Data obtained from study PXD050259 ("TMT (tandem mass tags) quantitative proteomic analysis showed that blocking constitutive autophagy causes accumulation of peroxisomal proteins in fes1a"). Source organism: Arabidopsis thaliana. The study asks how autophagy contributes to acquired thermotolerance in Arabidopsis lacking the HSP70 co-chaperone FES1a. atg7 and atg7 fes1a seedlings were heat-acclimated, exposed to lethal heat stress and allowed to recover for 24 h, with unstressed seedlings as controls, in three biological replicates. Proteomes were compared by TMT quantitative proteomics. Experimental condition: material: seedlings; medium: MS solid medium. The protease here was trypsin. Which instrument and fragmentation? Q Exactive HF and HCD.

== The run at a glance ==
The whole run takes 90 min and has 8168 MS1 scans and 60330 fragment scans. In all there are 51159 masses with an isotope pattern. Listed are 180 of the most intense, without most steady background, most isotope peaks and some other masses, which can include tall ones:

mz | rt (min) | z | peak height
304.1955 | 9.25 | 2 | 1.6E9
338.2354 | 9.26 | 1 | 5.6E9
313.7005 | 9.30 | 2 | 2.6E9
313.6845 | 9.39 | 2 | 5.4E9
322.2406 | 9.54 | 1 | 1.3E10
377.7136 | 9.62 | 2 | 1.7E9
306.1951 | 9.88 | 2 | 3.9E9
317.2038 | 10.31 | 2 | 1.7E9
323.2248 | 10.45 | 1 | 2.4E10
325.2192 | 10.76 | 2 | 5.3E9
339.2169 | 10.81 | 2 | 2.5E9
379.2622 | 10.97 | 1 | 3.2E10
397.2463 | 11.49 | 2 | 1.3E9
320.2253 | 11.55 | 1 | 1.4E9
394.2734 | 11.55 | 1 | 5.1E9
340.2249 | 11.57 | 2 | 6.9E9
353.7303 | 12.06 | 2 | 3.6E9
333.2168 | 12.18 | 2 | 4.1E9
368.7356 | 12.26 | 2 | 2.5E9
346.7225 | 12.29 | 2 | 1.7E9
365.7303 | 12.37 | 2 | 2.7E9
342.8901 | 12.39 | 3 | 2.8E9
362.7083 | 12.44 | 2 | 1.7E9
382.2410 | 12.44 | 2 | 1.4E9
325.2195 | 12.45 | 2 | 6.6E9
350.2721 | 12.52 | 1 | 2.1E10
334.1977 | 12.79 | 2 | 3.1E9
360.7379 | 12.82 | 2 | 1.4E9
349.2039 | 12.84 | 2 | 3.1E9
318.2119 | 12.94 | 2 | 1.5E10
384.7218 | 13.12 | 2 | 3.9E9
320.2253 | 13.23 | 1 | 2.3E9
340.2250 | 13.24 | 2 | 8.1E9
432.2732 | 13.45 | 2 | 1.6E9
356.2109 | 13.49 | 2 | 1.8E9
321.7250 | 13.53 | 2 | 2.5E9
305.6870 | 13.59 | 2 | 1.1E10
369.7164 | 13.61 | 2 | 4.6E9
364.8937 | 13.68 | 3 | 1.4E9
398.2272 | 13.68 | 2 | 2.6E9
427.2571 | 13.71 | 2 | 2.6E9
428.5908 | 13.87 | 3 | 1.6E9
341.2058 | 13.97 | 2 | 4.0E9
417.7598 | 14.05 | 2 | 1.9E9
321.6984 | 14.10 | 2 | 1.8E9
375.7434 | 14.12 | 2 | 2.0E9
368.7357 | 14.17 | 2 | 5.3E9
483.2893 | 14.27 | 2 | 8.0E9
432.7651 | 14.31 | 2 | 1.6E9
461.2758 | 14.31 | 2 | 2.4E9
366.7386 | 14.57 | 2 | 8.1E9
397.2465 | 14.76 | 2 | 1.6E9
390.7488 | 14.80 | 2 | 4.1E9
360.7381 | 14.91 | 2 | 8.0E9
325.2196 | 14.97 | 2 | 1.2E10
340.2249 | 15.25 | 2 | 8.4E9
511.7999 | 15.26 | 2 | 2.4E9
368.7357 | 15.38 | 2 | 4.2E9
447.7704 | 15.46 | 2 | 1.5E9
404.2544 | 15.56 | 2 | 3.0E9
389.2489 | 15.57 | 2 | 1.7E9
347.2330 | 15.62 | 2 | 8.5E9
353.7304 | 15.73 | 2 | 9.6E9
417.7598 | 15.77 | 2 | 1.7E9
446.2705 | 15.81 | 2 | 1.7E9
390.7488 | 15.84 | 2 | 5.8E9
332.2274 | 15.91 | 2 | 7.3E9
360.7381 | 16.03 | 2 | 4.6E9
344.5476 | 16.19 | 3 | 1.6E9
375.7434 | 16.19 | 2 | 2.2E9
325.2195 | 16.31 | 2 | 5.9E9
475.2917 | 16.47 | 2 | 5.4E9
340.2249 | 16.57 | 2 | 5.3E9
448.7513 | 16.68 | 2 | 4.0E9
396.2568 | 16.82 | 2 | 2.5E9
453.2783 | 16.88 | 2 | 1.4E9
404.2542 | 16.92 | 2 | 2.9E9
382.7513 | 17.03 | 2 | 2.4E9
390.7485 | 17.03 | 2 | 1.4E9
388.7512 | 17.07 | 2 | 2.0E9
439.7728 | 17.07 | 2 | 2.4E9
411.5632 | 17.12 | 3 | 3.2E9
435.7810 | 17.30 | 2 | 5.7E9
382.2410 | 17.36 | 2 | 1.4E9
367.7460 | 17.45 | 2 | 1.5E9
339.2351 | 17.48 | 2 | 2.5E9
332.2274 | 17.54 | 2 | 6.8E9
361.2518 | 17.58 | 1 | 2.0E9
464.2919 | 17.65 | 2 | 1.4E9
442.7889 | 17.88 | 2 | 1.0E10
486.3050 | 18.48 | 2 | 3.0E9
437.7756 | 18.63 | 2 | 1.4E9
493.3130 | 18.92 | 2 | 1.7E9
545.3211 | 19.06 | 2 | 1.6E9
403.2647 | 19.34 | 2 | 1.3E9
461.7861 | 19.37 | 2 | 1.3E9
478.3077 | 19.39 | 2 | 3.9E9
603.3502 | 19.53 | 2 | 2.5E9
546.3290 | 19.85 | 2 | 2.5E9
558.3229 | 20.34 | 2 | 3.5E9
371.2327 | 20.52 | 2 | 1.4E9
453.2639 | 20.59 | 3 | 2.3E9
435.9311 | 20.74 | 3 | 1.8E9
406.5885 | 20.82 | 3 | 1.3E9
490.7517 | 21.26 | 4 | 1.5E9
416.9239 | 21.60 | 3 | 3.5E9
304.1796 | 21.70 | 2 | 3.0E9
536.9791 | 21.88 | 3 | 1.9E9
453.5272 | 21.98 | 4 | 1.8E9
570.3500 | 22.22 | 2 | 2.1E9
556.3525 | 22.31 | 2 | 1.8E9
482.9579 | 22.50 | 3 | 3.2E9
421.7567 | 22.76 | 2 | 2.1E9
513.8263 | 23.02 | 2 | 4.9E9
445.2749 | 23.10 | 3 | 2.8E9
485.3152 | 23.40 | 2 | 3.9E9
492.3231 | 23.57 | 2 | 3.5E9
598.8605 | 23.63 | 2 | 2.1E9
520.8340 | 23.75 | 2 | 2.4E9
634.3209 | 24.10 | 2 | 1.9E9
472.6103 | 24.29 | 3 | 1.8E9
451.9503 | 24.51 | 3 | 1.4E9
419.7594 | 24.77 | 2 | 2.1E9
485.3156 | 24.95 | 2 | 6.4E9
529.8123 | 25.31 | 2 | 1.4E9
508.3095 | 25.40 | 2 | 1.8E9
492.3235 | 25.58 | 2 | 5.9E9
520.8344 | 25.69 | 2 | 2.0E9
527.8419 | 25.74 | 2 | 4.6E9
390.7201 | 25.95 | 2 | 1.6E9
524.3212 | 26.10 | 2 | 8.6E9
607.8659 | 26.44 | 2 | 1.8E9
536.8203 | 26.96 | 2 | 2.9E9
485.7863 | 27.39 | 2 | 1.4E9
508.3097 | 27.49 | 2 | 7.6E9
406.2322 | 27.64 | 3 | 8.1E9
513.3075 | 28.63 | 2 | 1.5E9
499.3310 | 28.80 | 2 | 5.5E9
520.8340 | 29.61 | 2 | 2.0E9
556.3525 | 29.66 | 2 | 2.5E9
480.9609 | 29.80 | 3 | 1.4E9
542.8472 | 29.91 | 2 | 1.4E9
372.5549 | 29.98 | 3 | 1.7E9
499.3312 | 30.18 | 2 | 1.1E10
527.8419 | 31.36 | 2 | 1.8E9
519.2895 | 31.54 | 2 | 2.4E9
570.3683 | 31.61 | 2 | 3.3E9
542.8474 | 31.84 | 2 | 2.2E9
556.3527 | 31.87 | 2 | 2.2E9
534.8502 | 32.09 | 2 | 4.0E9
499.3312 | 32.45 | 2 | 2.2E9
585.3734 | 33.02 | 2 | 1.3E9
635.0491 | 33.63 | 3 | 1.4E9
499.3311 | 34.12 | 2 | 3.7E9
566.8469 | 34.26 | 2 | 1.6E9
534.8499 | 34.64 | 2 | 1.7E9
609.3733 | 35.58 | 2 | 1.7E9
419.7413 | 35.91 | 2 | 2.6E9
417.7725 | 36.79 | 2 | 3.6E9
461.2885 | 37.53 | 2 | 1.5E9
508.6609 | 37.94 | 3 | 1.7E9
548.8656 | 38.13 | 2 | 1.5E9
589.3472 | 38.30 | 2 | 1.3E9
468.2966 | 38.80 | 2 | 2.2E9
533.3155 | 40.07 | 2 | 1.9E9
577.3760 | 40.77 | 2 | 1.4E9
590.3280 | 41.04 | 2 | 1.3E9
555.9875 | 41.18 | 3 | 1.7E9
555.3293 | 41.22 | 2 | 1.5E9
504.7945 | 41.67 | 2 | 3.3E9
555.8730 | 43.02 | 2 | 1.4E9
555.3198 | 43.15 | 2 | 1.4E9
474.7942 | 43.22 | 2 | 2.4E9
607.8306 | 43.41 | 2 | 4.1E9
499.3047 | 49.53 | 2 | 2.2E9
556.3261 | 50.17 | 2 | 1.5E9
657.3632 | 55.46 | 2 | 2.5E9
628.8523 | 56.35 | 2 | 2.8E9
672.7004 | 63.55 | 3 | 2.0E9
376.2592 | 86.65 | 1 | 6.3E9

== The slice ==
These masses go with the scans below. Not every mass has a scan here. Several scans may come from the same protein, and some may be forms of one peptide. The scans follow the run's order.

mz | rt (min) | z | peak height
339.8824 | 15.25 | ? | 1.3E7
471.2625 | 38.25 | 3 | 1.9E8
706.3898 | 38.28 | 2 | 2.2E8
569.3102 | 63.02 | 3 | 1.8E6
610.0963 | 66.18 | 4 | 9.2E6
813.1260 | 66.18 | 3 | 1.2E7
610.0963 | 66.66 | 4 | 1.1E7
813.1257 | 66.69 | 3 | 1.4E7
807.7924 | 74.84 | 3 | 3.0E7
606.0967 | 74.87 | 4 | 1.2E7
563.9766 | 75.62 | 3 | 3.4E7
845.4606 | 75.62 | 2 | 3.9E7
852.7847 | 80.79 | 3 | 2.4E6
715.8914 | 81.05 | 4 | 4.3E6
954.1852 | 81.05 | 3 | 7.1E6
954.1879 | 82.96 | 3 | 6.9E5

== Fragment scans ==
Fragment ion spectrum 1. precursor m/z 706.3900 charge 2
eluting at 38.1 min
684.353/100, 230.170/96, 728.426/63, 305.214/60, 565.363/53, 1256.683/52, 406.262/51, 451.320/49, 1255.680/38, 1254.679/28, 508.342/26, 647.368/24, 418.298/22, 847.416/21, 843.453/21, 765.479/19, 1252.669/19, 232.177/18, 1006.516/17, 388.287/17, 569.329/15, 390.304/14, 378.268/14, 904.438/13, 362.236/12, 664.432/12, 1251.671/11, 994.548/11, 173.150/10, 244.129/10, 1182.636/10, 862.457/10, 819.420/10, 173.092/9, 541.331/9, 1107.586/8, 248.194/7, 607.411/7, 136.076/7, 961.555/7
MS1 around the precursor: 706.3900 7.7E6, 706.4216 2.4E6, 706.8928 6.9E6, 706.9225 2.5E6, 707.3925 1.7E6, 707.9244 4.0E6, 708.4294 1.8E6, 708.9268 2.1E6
Candidate: [TMTpro]-TYDYGGK[TMTpro] [secure]
Protein: ATP synthase subunit beta-1, mitochondrial (At5g08670, P83483) (or a close relative)
Peaks accounted for:
684.353/100 b3, 230.170/96 unknown, 728.426/63 y4, 305.214/60 tag ion, 565.363/53 y3, 1256.683/52 unknown, 406.262/51 b1, 451.320/49 y1, 1255.680/38 unknown, 1254.679/28 unknown, 508.342/26 y2, 647.368/24 unknown, 418.298/22 unknown, 847.416/21 b4, 843.453/21 y5, 765.479/19 unknown, 1252.669/19 unknown, 232.177/18 unknown, 1006.516/17 y6, 388.287/17 unknown, 569.329/15 b2, 390.304/14 unknown, 378.268/14 a1, 904.438/13 b5, 362.236/12 unknown, 664.432/12 unknown, 1251.671/11 unknown, 994.548/11 unknown, 173.150/10 unknown, 244.129/10 unknown, 1182.636/10 unknown, 862.457/10 unknown, 819.420/10 a4, 173.092/9 unknown, 541.331/9 a2, 1107.586/8 unknown, 248.194/7 unknown, 607.411/7 unknown, 136.076/7 immonium Y, 961.555/7 unknown

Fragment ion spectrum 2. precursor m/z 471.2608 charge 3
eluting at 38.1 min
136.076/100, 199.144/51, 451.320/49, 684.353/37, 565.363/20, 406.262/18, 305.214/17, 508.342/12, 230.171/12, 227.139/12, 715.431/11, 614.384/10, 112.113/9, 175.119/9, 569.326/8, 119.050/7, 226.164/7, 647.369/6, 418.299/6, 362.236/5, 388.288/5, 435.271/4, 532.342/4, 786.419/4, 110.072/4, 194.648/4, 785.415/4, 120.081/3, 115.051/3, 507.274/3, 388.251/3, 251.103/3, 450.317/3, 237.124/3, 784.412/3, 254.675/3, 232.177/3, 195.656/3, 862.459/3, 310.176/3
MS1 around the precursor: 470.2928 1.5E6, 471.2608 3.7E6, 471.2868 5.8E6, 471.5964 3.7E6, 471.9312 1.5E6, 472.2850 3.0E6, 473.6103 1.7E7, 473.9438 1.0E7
Same neutral mass as scan 1, at another charge and at about the same time. Recurring here: scan 1's b1, b2, b3, y1, y2 and y3.
Candidate: [TMTpro]-TYDYGGK[TMTpro] [secure]
Protein: ATP synthase subunit beta-1, mitochondrial (At5g08670, P83483) (or a close relative)
Peaks accounted for:
136.076/100 immonium Y, 199.144/51 unknown, 451.320/49 y1, 684.353/37 b3, 565.363/20 y3, 406.262/18 b1, 305.214/17 tag ion, 508.342/12 y2, 230.171/12 unknown, 227.139/12 unknown, 715.431/11 unknown, 614.384/10 unknown, 112.113/9 unknown, 175.119/9 unknown, 569.326/8 b2, 119.050/7 unknown, 226.164/7 y1(2+), 647.369/6 unknown, 418.299/6 unknown, 362.236/5 unknown, 388.288/5 unknown, 435.271/4 unknown, 532.342/4 unknown, 786.419/4 unknown, 110.072/4 unknown, 194.648/4 unknown, 785.415/4 unknown, 120.081/3 unknown, 115.051/3 int. GG, 507.274/3 unknown, 388.251/3 unknown, 251.103/3 unknown, 450.317/3 unknown, 237.124/3 unknown, 784.412/3 unknown, 254.675/3 y2(2+), 232.177/3 unknown, 195.656/3 unknown, 862.459/3 unknown, 310.176/3 unknown

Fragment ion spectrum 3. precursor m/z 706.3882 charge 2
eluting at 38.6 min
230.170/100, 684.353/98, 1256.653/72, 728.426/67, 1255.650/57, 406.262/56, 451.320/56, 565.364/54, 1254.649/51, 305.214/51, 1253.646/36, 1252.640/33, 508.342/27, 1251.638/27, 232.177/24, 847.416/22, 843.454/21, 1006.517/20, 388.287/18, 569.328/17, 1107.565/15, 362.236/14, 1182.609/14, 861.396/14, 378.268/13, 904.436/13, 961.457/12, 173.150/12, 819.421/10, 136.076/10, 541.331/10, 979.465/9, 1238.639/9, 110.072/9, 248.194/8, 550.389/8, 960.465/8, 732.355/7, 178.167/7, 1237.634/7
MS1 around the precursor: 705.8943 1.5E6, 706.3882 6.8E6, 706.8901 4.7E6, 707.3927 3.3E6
The same neutral mass as scan 2, in a different charge state. The peaks in common include scan 2's b1, b2, b3, y1, y2 and y3.
Candidate: [TMTpro]-TYDYGGK[TMTpro] [secure]
Protein: ATP synthase subunit beta-1, mitochondrial (At5g08670, P83483) (or a close relative)
Peaks accounted for:
230.170/100 unknown, 684.353/98 b3, 1256.653/72 unknown, 728.426/67 y4, 1255.650/57 unknown, 406.262/56 b1, 451.320/56 y1, 565.364/54 y3, 1254.649/51 unknown, 305.214/51 tag ion, 1253.646/36 unknown, 1252.640/33 unknown, 508.342/27 y2, 1251.638/27 unknown, 232.177/24 unknown, 847.416/22 b4, 843.454/21 y5, 1006.517/20 y6, 388.287/18 unknown, 569.328/17 b2, 1107.565/15 unknown, 362.236/14 unknown, 1182.609/14 unknown, 861.396/14 unknown, 378.268/13 a1, 904.436/13 b5, 961.457/12 b6, 173.150/12 unknown, 819.421/10 a4, 136.076/10 immonium Y, 541.331/10 a2, 979.465/9 unknown, 1238.639/9 unknown, 110.072/9 unknown, 248.194/8 unknown, 550.389/8 unknown, 960.465/8 unknown, 732.355/7 unknown, 178.167/7 unknown, 1237.634/7 unknown

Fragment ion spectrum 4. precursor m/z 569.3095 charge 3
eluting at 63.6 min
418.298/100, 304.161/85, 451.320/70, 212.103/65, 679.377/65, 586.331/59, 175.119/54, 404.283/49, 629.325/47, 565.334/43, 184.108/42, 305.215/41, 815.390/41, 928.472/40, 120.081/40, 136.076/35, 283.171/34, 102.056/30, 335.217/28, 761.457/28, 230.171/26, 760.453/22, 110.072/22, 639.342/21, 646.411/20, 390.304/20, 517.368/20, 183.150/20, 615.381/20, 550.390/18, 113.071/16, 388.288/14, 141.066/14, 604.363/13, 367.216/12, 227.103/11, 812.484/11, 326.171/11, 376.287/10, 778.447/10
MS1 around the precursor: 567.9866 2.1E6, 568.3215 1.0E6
Candidate: [TMTpro]-IM[Oxidation]NVLGEPIDER [secure]
Protein: ATP synthase subunit beta-1, mitochondrial (At5g08670, P83483) (or a close relative)
Peaks accounted for:
418.298/100 b1, 304.161/85 y2, 451.320/70 unknown, 212.103/65 unknown, 679.377/65 b3, 586.331/59 unknown, 175.119/54 y1, 404.283/49 unknown, 629.325/47 y5, 565.334/43 b2, 184.108/42 unknown, 305.215/41 tag ion, 815.390/41 y7, 928.472/40 y8, 120.081/40 unknown, 136.076/35 unknown, 283.171/34 unknown, 102.056/30 immonium E, 335.217/28 unknown, 761.457/28 unknown, 230.171/26 unknown, 760.453/22 unknown, 110.072/22 unknown, 639.342/21 unknown, 646.411/20 unknown, 390.304/20 a1, 517.368/20 unknown, 183.150/20 unknown, 615.381/20 b3-CH4SO, 550.390/18 unknown, 113.071/16 unknown, 388.288/14 unknown, 141.066/14 unknown, 604.363/13 unknown, 367.216/12 unknown, 227.103/11 unknown, 812.484/11 unknown, 326.171/11 int. PID, 376.287/10 unknown, 778.447/10 b4

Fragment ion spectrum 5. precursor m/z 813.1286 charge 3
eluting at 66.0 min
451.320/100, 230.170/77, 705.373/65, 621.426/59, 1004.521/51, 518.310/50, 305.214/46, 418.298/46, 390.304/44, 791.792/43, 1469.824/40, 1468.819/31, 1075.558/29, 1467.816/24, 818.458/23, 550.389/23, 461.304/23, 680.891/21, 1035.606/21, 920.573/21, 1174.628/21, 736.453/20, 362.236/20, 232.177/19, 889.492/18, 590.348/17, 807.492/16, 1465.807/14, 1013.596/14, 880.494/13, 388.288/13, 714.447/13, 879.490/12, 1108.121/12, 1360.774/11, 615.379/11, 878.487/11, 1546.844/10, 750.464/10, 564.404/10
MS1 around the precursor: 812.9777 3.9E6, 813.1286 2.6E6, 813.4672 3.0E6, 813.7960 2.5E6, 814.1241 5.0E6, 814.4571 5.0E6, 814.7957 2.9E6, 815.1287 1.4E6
Relative to scan 4, this peptide measures about 731.46 Da heavier. The peaks in common include scan 4's b1. Moved by the same mass: scan 4's y2 to 1035.606 (y6 here), y5 to 1360.774 (y9 here), y7 to 1546.844 (y11 here).
Candidate: [TMTpro]-IM[Oxidation]NVLGEPIDERGEIK[TMTpro] [secure]
Protein: ATP synthase subunit beta-1, mitochondrial (At5g08670, P83483) (or a close relative)
Peaks accounted for:
451.320/100 y1, 230.170/77 unknown, 705.373/65 unknown, 621.426/59 unknown, 1004.521/51 unknown, 518.310/50 y6(2+), 305.214/46 tag ion, 418.298/46 b1, 390.304/44 a1, 791.792/43 precursor-CH4SO(3+), 1469.824/40 unknown, 1468.819/31 unknown, 1075.558/29 unknown, 1467.816/24 unknown, 818.458/23 unknown, 550.389/23 unknown, 461.304/23 unknown, 680.891/21 y9(2+), 1035.606/21 y6, 920.573/21 unknown, 1174.628/21 unknown, 736.453/20 unknown, 362.236/20 unknown, 232.177/19 unknown, 889.492/18 unknown, 590.348/17 unknown, 807.492/16 unknown, 1465.807/14 unknown, 1013.596/14 b7-CH4SO, 880.494/13 unknown, 388.288/13 unknown, 714.447/13 b4-CH4SO, 879.490/12 unknown, 1108.121/12 unknown, 1360.774/11 y9, 615.379/11 b3-CH4SO, 878.487/11 unknown, 1546.844/10 y11, 750.464/10 y4, 564.404/10 y2
Likely interfering peptide: [TMTpro]-GVEDLADAVK[TMTpro] (2+, m/z 812.98): b2 (461.304), y2 (550.389), b3 (590.348), y3 (621.426), b4 (705.373), y4 (736.453), y5 (807.492), b5 (818.458), b6 (889.492), y6 (920.573), b7 (1004.521), b8 (1075.558), b9 (1174.628)

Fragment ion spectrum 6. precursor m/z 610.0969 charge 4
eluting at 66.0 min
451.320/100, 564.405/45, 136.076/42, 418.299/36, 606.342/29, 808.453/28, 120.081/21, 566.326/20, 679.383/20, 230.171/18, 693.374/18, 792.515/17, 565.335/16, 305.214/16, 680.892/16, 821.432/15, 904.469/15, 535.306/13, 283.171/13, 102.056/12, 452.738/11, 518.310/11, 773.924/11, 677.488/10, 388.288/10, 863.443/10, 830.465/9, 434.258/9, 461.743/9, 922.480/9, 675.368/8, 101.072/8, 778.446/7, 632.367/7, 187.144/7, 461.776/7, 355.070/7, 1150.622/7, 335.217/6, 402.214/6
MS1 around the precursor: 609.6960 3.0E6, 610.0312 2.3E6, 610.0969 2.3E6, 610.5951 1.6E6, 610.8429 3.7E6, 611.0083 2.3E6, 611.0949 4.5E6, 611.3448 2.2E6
Same neutral mass as scan 5, at another charge and at about the same time. Shared peaks include scan 5's b1, y1, y2, y6(2+) and y9(2+).
Candidate: [TMTpro]-IM[Oxidation]NVLGEPIDERGEIK[TMTpro] [secure]
Protein: ATP synthase subunit beta-1, mitochondrial (At5g08670, P83483) (or a close relative)
Peaks accounted for:
451.320/100 y1, 564.405/45 y2, 136.076/42 unknown, 418.299/36 b1, 606.342/29 unknown, 808.453/28 unknown, 120.081/21 unknown, 566.326/20 unknown, 679.383/20 b3, 230.171/18 unknown, 693.374/18 unknown, 792.515/17 unknown, 565.335/16 b2, 305.214/16 tag ion, 680.892/16 y9(2+), 821.432/15 unknown, 904.469/15 unknown, 535.306/13 unknown, 283.171/13 unknown, 102.056/12 immonium E, 452.738/11 unknown, 518.310/11 y6(2+), 773.924/11 y11(2+), 677.488/10 unknown, 388.288/10 unknown, 863.443/10 unknown, 830.465/9 y12(2+), 434.258/9 unknown, 461.743/9 unknown, 922.480/9 unknown, 675.368/8 unknown, 101.072/8 unknown, 778.446/7 b4, 632.367/7 y8(2+), 187.144/7 unknown, 461.776/7 unknown, 355.070/7 unknown, 1150.622/7 unknown, 335.217/6 unknown, 402.214/6 unknown

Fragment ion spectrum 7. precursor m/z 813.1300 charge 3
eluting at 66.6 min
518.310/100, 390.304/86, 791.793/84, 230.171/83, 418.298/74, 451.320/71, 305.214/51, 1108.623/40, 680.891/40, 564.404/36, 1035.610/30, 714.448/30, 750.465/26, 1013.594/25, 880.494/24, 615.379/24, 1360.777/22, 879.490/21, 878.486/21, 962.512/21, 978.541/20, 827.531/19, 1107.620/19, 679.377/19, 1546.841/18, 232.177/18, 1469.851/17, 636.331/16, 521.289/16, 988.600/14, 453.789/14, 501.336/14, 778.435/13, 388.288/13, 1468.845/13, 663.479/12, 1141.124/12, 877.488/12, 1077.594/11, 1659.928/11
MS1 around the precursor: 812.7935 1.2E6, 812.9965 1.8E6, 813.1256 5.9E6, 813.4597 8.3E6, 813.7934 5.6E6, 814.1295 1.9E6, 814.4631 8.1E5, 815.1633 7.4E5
Same precursor as scan 5. Recurring here: that scan's y1, y2, y4, y6, y6(2+), y9, y9(2+) and y11.
Candidate: [TMTpro]-IM[Oxidation]NVLGEPIDERGEIK[TMTpro] [secure]
Protein: ATP synthase subunit beta-1, mitochondrial (At5g08670, P83483) (or a close relative)
Peaks accounted for:
518.310/100 y6(2+), 390.304/86 a1, 791.793/84 precursor-CH4SO(3+), 230.171/83 unknown, 418.298/74 b1, 451.320/71 y1, 305.214/51 tag ion, 1108.623/40 unknown, 680.891/40 y9(2+), 564.404/36 y2, 1035.610/30 y6, 714.448/30 b4-CH4SO, 750.465/26 y4, 1013.594/25 b7-CH4SO, 880.494/24 unknown, 615.379/24 b3-CH4SO, 1360.777/22 y9, 879.490/21 unknown, 878.486/21 unknown, 962.512/21 unknown, 978.541/20 unknown, 827.531/19 b5-CH4SO, 1107.620/19 unknown, 679.377/19 b3, 1546.841/18 y11, 232.177/18 unknown, 1469.851/17 unknown, 636.331/16 unknown, 521.289/16 unknown, 988.600/14 unknown, 453.789/14 y5(2+), 501.336/14 b2-CH4SO, 778.435/13 unknown, 388.288/13 unknown, 1468.845/13 unknown, 663.479/12 unknown, 1141.124/12 unknown, 877.488/12 unknown, 1077.594/11 b7, 1659.928/11 y12

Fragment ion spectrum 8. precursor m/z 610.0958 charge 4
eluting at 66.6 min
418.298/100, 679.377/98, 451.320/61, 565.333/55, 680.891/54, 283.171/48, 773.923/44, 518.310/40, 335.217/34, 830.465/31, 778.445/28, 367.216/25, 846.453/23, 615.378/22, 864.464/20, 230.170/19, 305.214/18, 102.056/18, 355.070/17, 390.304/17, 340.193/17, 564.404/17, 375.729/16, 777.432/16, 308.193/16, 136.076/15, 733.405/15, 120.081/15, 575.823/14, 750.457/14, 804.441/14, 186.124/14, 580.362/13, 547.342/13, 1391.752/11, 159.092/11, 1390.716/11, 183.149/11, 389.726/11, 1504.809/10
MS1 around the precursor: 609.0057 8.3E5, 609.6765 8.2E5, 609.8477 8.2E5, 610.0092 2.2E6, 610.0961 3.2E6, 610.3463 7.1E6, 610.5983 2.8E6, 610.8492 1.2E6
Same precursor as scan 6. The peaks in common include that scan's b3, b4, y1, y2, y6(2+), y9(2+), y11(2+) and y12(2+).
Candidate: [TMTpro]-IM[Oxidation]NVLGEPIDERGEIK[TMTpro] [secure]
Protein: ATP synthase subunit beta-1, mitochondrial (At5g08670, P83483) (or a close relative)
Peaks accounted for:
418.298/100 b1, 679.377/98 b3, 451.320/61 y1, 565.333/55 b2, 680.891/54 y9(2+), 283.171/48 unknown, 773.923/44 y11(2+), 518.310/40 y6(2+), 335.217/34 unknown, 830.465/31 y12(2+), 778.445/28 b4, 367.216/25 unknown, 846.453/23 unknown, 615.378/22 b3-CH4SO, 864.464/20 unknown, 230.170/19 unknown, 305.214/18 tag ion, 102.056/18 immonium E, 355.070/17 unknown, 390.304/17 a1, 340.193/17 unknown, 564.404/17 y2, 375.729/16 unknown, 777.432/16 unknown, 308.193/16 unknown, 136.076/15 unknown, 733.405/15 unknown, 120.081/15 unknown, 575.823/14 y7(2+), 750.457/14 unknown, 804.441/14 unknown, 186.124/14 unknown, 580.362/13 unknown, 547.342/13 unknown, 1391.752/11 unknown, 159.092/11 unknown, 1390.716/11 unknown, 183.149/11 unknown, 389.726/11 unknown, 1504.809/10 unknown

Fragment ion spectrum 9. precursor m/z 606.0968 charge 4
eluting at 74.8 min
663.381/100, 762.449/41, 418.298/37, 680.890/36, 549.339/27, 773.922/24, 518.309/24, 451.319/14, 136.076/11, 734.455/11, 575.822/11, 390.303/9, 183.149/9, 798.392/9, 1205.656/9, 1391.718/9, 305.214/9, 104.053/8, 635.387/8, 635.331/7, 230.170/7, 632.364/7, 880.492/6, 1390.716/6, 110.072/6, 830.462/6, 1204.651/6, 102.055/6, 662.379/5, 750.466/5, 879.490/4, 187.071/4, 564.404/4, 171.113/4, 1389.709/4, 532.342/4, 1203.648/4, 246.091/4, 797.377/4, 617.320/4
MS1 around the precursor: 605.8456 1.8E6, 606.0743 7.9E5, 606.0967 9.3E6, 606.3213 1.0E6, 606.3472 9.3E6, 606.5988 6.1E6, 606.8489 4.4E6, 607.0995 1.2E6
Compared with scan 8, this peptide measures about 16.00 Da lighter. The peaks in common include that scan's b1, y1, y2, y6(2+), y7(2+), y9(2+), y11(2+) and y12(2+). Moved by the same mass: that scan's b2 to 549.339, b3 to 663.381, b4 to 762.449.
Candidate: [TMTpro]-IMNVLGEPIDERGEIK[TMTpro] [secure]
Protein: ATP synthase subunit beta-1, mitochondrial (At5g08670, P83483) (or a close relative)
Peaks accounted for:
663.381/100 b3, 762.449/41 b4, 418.298/37 b1, 680.890/36 y9(2+), 549.339/27 b2, 773.922/24 y11(2+), 518.309/24 y6(2+), 451.319/14 y1, 136.076/11 unknown, 734.455/11 a4, 575.822/11 y7(2+), 390.303/9 a1, 183.149/9 unknown, 798.392/9 unknown, 1205.656/9 unknown, 1391.718/9 unknown, 305.214/9 tag ion, 104.053/8 immonium M, 635.387/8 a3, 635.331/7 unknown, 230.170/7 unknown, 632.364/7 y8(2+), 880.492/6 unknown, 1390.716/6 unknown, 110.072/6 unknown, 830.462/6 y12(2+), 1204.651/6 unknown, 102.055/6 immonium E, 662.379/5 unknown, 750.466/5 y4, 879.490/4 unknown, 187.071/4 int. GE, 564.404/4 y2, 171.113/4 int. LG, 1389.709/4 unknown, 532.342/4 unknown, 1203.648/4 unknown, 246.091/4 int. MN, 797.377/4 unknown, 617.320/4 unknown

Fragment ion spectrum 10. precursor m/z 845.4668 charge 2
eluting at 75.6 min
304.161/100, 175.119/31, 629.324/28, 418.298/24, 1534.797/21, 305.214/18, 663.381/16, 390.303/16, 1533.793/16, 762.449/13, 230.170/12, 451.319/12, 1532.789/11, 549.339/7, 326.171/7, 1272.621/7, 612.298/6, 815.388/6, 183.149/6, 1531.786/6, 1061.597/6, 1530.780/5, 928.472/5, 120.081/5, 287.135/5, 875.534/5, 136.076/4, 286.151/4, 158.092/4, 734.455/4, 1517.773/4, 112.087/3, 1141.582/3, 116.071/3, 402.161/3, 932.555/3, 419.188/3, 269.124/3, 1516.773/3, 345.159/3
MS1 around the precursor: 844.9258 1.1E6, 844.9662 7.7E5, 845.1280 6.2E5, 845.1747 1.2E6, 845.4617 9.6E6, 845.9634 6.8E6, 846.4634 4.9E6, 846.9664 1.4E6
Relative to scan 4, this peptide measures about 15.99 Da lighter. Recurring here: that scan's b1, y1, y2, y5, y7 and y8. Shifted by that mass: scan 4's b2 to 549.339, b3 to 663.381, b4 to 762.449.
Candidate: [TMTpro]-IMNVLGEPIDER [secure]
Protein: ATP synthase subunit beta-1, mitochondrial (At5g08670, P83483) (or a close relative)
Peaks accounted for:
304.161/100 y2, 175.119/31 y1, 629.324/28 y5, 418.298/24 b1, 1534.797/21 unknown, 305.214/18 tag ion, 663.381/16 b3, 390.303/16 a1, 1533.793/16 unknown, 762.449/13 b4, 230.170/12 unknown, 451.319/12 unknown, 1532.789/11 unknown, 549.339/7 b2, 326.171/7 int. PID, 1272.621/7 y11, 612.298/6 y5-NH3, 815.388/6 y7, 183.149/6 unknown, 1531.786/6 unknown, 1061.597/6 b7, 1530.780/5 unknown, 928.472/5 y8, 120.081/5 unknown, 287.135/5 y2-NH3, 875.534/5 b5, 136.076/4 unknown, 286.151/4 y2-H2O, 158.092/4 y1-NH3, 734.455/4 a4, 1517.773/4 unknown, 112.087/3 immonium R-NH3, 1141.582/3 y10, 116.071/3 unknown, 402.161/3 y3-NH3, 932.555/3 b6, 419.188/3 y3, 269.124/3 unknown, 1516.773/3 unknown, 345.159/3 int. MNV

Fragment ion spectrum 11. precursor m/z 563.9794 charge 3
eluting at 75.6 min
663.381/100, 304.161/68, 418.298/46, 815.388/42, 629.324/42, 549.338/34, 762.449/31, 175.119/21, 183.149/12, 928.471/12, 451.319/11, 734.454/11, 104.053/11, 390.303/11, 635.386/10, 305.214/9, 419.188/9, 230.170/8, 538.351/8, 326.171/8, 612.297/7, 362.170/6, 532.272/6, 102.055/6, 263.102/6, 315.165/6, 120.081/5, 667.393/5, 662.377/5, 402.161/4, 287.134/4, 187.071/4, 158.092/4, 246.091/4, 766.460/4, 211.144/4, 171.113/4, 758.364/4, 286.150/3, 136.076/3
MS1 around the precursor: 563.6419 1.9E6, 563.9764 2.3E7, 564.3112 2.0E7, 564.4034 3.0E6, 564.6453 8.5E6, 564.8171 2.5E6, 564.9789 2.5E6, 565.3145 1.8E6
The same neutral mass as scan 10, in a different charge state and at about the same time. Recurring here: that scan's b3, b4, y1, y2, y3, y5, y7 and y8.
Candidate: [TMTpro]-IMNVLGEPIDER [secure]
Protein: ATP synthase subunit beta-1, mitochondrial (At5g08670, P83483) (or a close relative)
Peaks accounted for:
663.381/100 b3, 304.161/68 y2, 418.298/46 b1, 815.388/42 y7, 629.324/42 y5, 549.338/34 b2, 762.449/31 b4, 175.119/21 y1, 183.149/12 int. PI-CO, 928.471/12 y8, 451.319/11 unknown, 734.454/11 a4, 104.053/11 immonium M, 390.303/11 a1, 635.386/10 a3, 305.214/9 tag ion, 419.188/9 y3, 230.170/8 unknown, 538.351/8 unknown, 326.171/8 int. PID, 612.297/7 y5-NH3, 362.170/6 unknown, 532.272/6 y4, 102.055/6 immonium E, 263.102/6 unknown, 315.165/6 y5(2+), 120.081/5 unknown, 667.393/5 unknown, 662.377/5 unknown, 402.161/4 y3-NH3, 287.134/4 y2-NH3, 187.071/4 int. GE, 158.092/4 y1-NH3, 246.091/4 int. MN, 766.460/4 unknown, 211.144/4 int. PI, 171.113/4 int. LG, 758.364/4 y6, 286.150/3 y2-H2O, 136.076/3 unknown

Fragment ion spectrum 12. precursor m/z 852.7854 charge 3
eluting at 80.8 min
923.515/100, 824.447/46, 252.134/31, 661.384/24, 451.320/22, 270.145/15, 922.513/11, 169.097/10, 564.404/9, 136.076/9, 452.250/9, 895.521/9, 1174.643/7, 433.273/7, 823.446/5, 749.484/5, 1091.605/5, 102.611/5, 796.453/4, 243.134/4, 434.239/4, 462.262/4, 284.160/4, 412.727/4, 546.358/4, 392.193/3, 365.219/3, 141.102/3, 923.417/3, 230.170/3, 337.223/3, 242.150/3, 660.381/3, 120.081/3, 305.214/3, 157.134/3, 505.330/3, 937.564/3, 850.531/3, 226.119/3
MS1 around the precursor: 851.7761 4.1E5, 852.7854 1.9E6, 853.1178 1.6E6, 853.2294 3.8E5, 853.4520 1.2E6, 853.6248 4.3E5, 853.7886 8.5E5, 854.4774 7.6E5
Candidate: SGETEDTFIADLAVGLSTGQIK[TMTpro] [probable]
Protein: Bifunctional enolase 2/transcriptional activator (ENO2, P25696)
Peaks accounted for:
923.515/100 unknown, 824.447/46 unknown, 252.134/31 unknown, 661.384/24 unknown, 451.320/22 y1, 270.145/15 unknown, 922.513/11 unknown, 169.097/10 unknown, 564.404/9 y2, 136.076/9 unknown, 452.250/9 unknown, 895.521/9 unknown, 1174.643/7 unknown, 433.273/7 unknown, 823.446/5 unknown, 749.484/5 y4, 1091.605/5 y18(2+), 102.611/5 unknown, 796.453/4 unknown, 243.134/4 unknown, 434.239/4 unknown, 462.262/4 unknown, 284.160/4 unknown, 412.727/4 unknown, 546.358/4 unknown, 392.193/3 unknown, 365.219/3 unknown, 141.102/3 unknown, 923.417/3 unknown, 230.170/3 unknown, 337.223/3 unknown, 242.150/3 unknown, 660.381/3 unknown, 120.081/3 immonium F, 305.214/3 tag ion, 157.134/3 unknown, 505.330/3 unknown, 937.564/3 y6, 850.531/3 y5, 226.119/3 unknown

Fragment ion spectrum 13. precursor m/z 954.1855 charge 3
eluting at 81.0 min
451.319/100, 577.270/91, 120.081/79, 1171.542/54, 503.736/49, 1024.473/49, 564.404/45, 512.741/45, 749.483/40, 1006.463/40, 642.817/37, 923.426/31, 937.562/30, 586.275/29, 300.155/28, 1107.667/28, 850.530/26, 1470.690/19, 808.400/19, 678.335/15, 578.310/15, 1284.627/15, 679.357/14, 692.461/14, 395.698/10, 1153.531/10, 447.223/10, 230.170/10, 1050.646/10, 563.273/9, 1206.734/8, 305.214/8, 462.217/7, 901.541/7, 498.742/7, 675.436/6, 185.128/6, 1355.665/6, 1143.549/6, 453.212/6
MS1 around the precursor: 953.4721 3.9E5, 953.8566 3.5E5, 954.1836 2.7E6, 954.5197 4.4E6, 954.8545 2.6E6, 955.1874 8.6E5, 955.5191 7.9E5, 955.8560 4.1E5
Compared with scan 12, this peptide measures about 304.20 Da heavier. Recurring here: scan 12's y1, y2, y4, y5 and y6.
Candidate: [TMTpro]-SGETEDTFIADLAVGLSTGQIK[TMTpro] [secure]
Protein: Bifunctional enolase 2/transcriptional activator (ENO2, P25696)
Peaks accounted for:
451.319/100 y1, 577.270/91 unknown, 120.081/79 immonium F, 1171.542/54 b8, 503.736/49 unknown, 1024.473/49 b7, 564.404/45 y2, 512.741/45 unknown, 749.483/40 y4, 1006.463/40 b7-H2O, 642.817/37 unknown, 923.426/31 b6, 937.562/30 y6, 586.275/29 unknown, 300.155/28 int. IAD, 1107.667/28 y8, 850.530/26 y5, 1470.690/19 b11, 808.400/19 b5, 678.335/15 unknown, 578.310/15 b3, 1284.627/15 b9, 679.357/14 b4, 692.461/14 y3, 395.698/10 unknown, 1153.531/10 b8-H2O, 447.223/10 int. FIAD, 230.170/10 unknown, 1050.646/10 y7, 563.273/9 unknown, 1206.734/8 y9, 305.214/8 tag ion, 462.217/7 unknown, 901.541/7 unknown, 498.742/7 unknown, 675.436/6 y3-NH3, 185.128/6 int. IA, 1355.665/6 b10, 1143.549/6 a8, 453.212/6 unknown

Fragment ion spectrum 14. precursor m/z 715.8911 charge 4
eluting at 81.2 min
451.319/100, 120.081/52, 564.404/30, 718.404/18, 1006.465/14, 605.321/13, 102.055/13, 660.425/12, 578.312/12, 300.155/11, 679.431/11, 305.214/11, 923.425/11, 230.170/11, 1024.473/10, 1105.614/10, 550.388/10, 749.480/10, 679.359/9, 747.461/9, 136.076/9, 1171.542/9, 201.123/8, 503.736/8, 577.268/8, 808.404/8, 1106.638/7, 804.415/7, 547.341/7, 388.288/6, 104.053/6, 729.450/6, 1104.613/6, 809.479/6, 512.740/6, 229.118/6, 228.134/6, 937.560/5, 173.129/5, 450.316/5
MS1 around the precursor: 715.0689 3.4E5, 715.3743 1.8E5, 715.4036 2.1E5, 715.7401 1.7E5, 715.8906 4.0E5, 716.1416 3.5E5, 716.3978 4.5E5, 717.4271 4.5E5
The same neutral mass as scan 13, at another charge and at about the same time. Recurring here: that scan's b5, b6, b7, b8, y1, y2, y4 and y6.
Candidate: [TMTpro]-SGETEDTFIADLAVGLSTGQIK[TMTpro] [probable]
Protein: Bifunctional enolase 2/transcriptional activator (ENO2, P25696)
Peaks accounted for:
451.319/100 y1, 120.081/52 immonium F, 564.404/30 y2, 718.404/18 unknown, 1006.465/14 b7-H2O, 605.321/13 unknown, 102.055/13 immonium E, 660.425/12 unknown, 578.312/12 b3, 300.155/11 int. IAD, 679.431/11 unknown, 305.214/11 tag ion, 923.425/11 b6, 230.170/11 unknown, 1024.473/10 b7, 1105.614/10 unknown, 550.388/10 unknown, 749.480/10 y4, 679.359/9 b4, 747.461/9 unknown, 136.076/9 unknown, 1171.542/9 b8, 201.123/8 int. LS, 503.736/8 unknown, 577.268/8 unknown, 808.404/8 b5, 1106.638/7 unknown, 804.415/7 unknown, 547.341/7 unknown, 388.288/6 unknown, 104.053/6 unknown, 729.450/6 unknown, 1104.613/6 unknown, 809.479/6 unknown, 512.740/6 unknown, 229.118/6 int. DL, 228.134/6 int. AVG, 937.560/5 y6, 173.129/5 int. LS-CO, 450.316/5 unknown

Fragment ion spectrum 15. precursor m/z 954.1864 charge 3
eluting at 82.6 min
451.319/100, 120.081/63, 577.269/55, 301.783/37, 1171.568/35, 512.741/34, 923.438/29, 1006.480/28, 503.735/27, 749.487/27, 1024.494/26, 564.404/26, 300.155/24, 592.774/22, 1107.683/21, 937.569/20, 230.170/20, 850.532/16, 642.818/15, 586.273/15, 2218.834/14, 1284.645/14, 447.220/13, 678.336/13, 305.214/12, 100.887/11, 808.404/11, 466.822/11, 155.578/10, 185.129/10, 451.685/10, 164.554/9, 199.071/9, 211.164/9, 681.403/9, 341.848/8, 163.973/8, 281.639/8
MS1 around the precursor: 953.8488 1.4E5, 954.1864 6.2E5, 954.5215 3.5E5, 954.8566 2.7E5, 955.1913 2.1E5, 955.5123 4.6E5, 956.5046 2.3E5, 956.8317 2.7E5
The same neutral mass as scan 14, at another charge. The peaks in common include that scan's b5, b6, b7, y1, y2, y4 and y6.
Candidate: [TMTpro]-SGETEDTFIADLAVGLSTGQIK[TMTpro] [probable]
Protein: Bifunctional enolase 2/transcriptional activator (ENO2, P25696)
Peaks accounted for:
451.319/100 y1, 120.081/63 immonium F, 577.269/55 unknown, 301.783/37 unknown, 1171.568/35 unknown, 512.741/34 unknown, 923.438/29 b6, 1006.480/28 b7-H2O, 503.735/27 unknown, 749.487/27 y4, 1024.494/26 b7, 564.404/26 y2, 300.155/24 int. IAD, 592.774/22 unknown, 1107.683/21 y8, 937.569/20 y6, 230.170/20 unknown, 850.532/16 y5, 642.818/15 unknown, 586.273/15 unknown, 2218.834/14 unknown, 1284.645/14 b9, 447.220/13 unknown, 678.336/13 unknown, 305.214/12 tag ion, 100.887/11 unknown, 808.404/11 b5, 466.822/11 unknown, 155.578/10 unknown, 185.129/10 int. IA, 451.685/10 unknown, 164.554/9 unknown, 199.071/9 unknown, 211.164/9 unknown, 681.403/9 unknown, 341.848/8 unknown, 163.973/8 unknown, 281.639/8 unknown

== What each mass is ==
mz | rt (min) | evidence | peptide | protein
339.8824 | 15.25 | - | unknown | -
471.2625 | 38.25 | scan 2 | [TMTpro]-TYDYGGK[TMTpro] | At5g08670 (or a close relative)
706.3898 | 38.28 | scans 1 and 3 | [TMTpro]-TYDYGGK[TMTpro] | At5g08670 (or a close relative)
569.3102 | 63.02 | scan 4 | [TMTpro]-IM[Oxidation]NVLGEPIDER | At5g08670 (or a close relative)
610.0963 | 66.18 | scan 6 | [TMTpro]-IM[Oxidation]NVLGEPIDERGEIK[TMTpro] | At5g08670 (or a close relative)
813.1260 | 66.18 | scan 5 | [TMTpro]-IM[Oxidation]NVLGEPIDERGEIK[TMTpro] | At5g08670 (or a close relative)
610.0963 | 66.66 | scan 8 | [TMTpro]-IM[Oxidation]NVLGEPIDERGEIK[TMTpro] | At5g08670 (or a close relative)
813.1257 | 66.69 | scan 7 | [TMTpro]-IM[Oxidation]NVLGEPIDERGEIK[TMTpro] | At5g08670 (or a close relative)
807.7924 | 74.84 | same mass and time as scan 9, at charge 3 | [TMTpro]-IMNVLGEPIDERGEIK[TMTpro] | At5g08670 (or a close relative)
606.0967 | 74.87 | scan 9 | [TMTpro]-IMNVLGEPIDERGEIK[TMTpro] | At5g08670 (or a close relative)
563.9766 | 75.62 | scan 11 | [TMTpro]-IMNVLGEPIDER | At5g08670 (or a close relative)
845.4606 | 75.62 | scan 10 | [TMTpro]-IMNVLGEPIDER | At5g08670 (or a close relative)
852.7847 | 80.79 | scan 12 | SGETEDTFIADLAVGLSTGQIK[TMTpro] | ENO2
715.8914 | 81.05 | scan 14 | [TMTpro]-SGETEDTFIADLAVGLSTGQIK[TMTpro] | ENO2
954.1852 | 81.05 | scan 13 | [TMTpro]-SGETEDTFIADLAVGLSTGQIK[TMTpro] | ENO2
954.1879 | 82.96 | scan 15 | [TMTpro]-SGETEDTFIADLAVGLSTGQIK[TMTpro] | ENO2

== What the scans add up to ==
- Scans 1, 2, 3, 4, 5, 6, 7, 8, 9, 10 and 11: 3 peptides of ATP synthase subunit beta-1, mitochondrial (At5g08670, P83483). These scans cover residues 74-80 and 169-184 of its 556 residues. Each could also come from a close relative.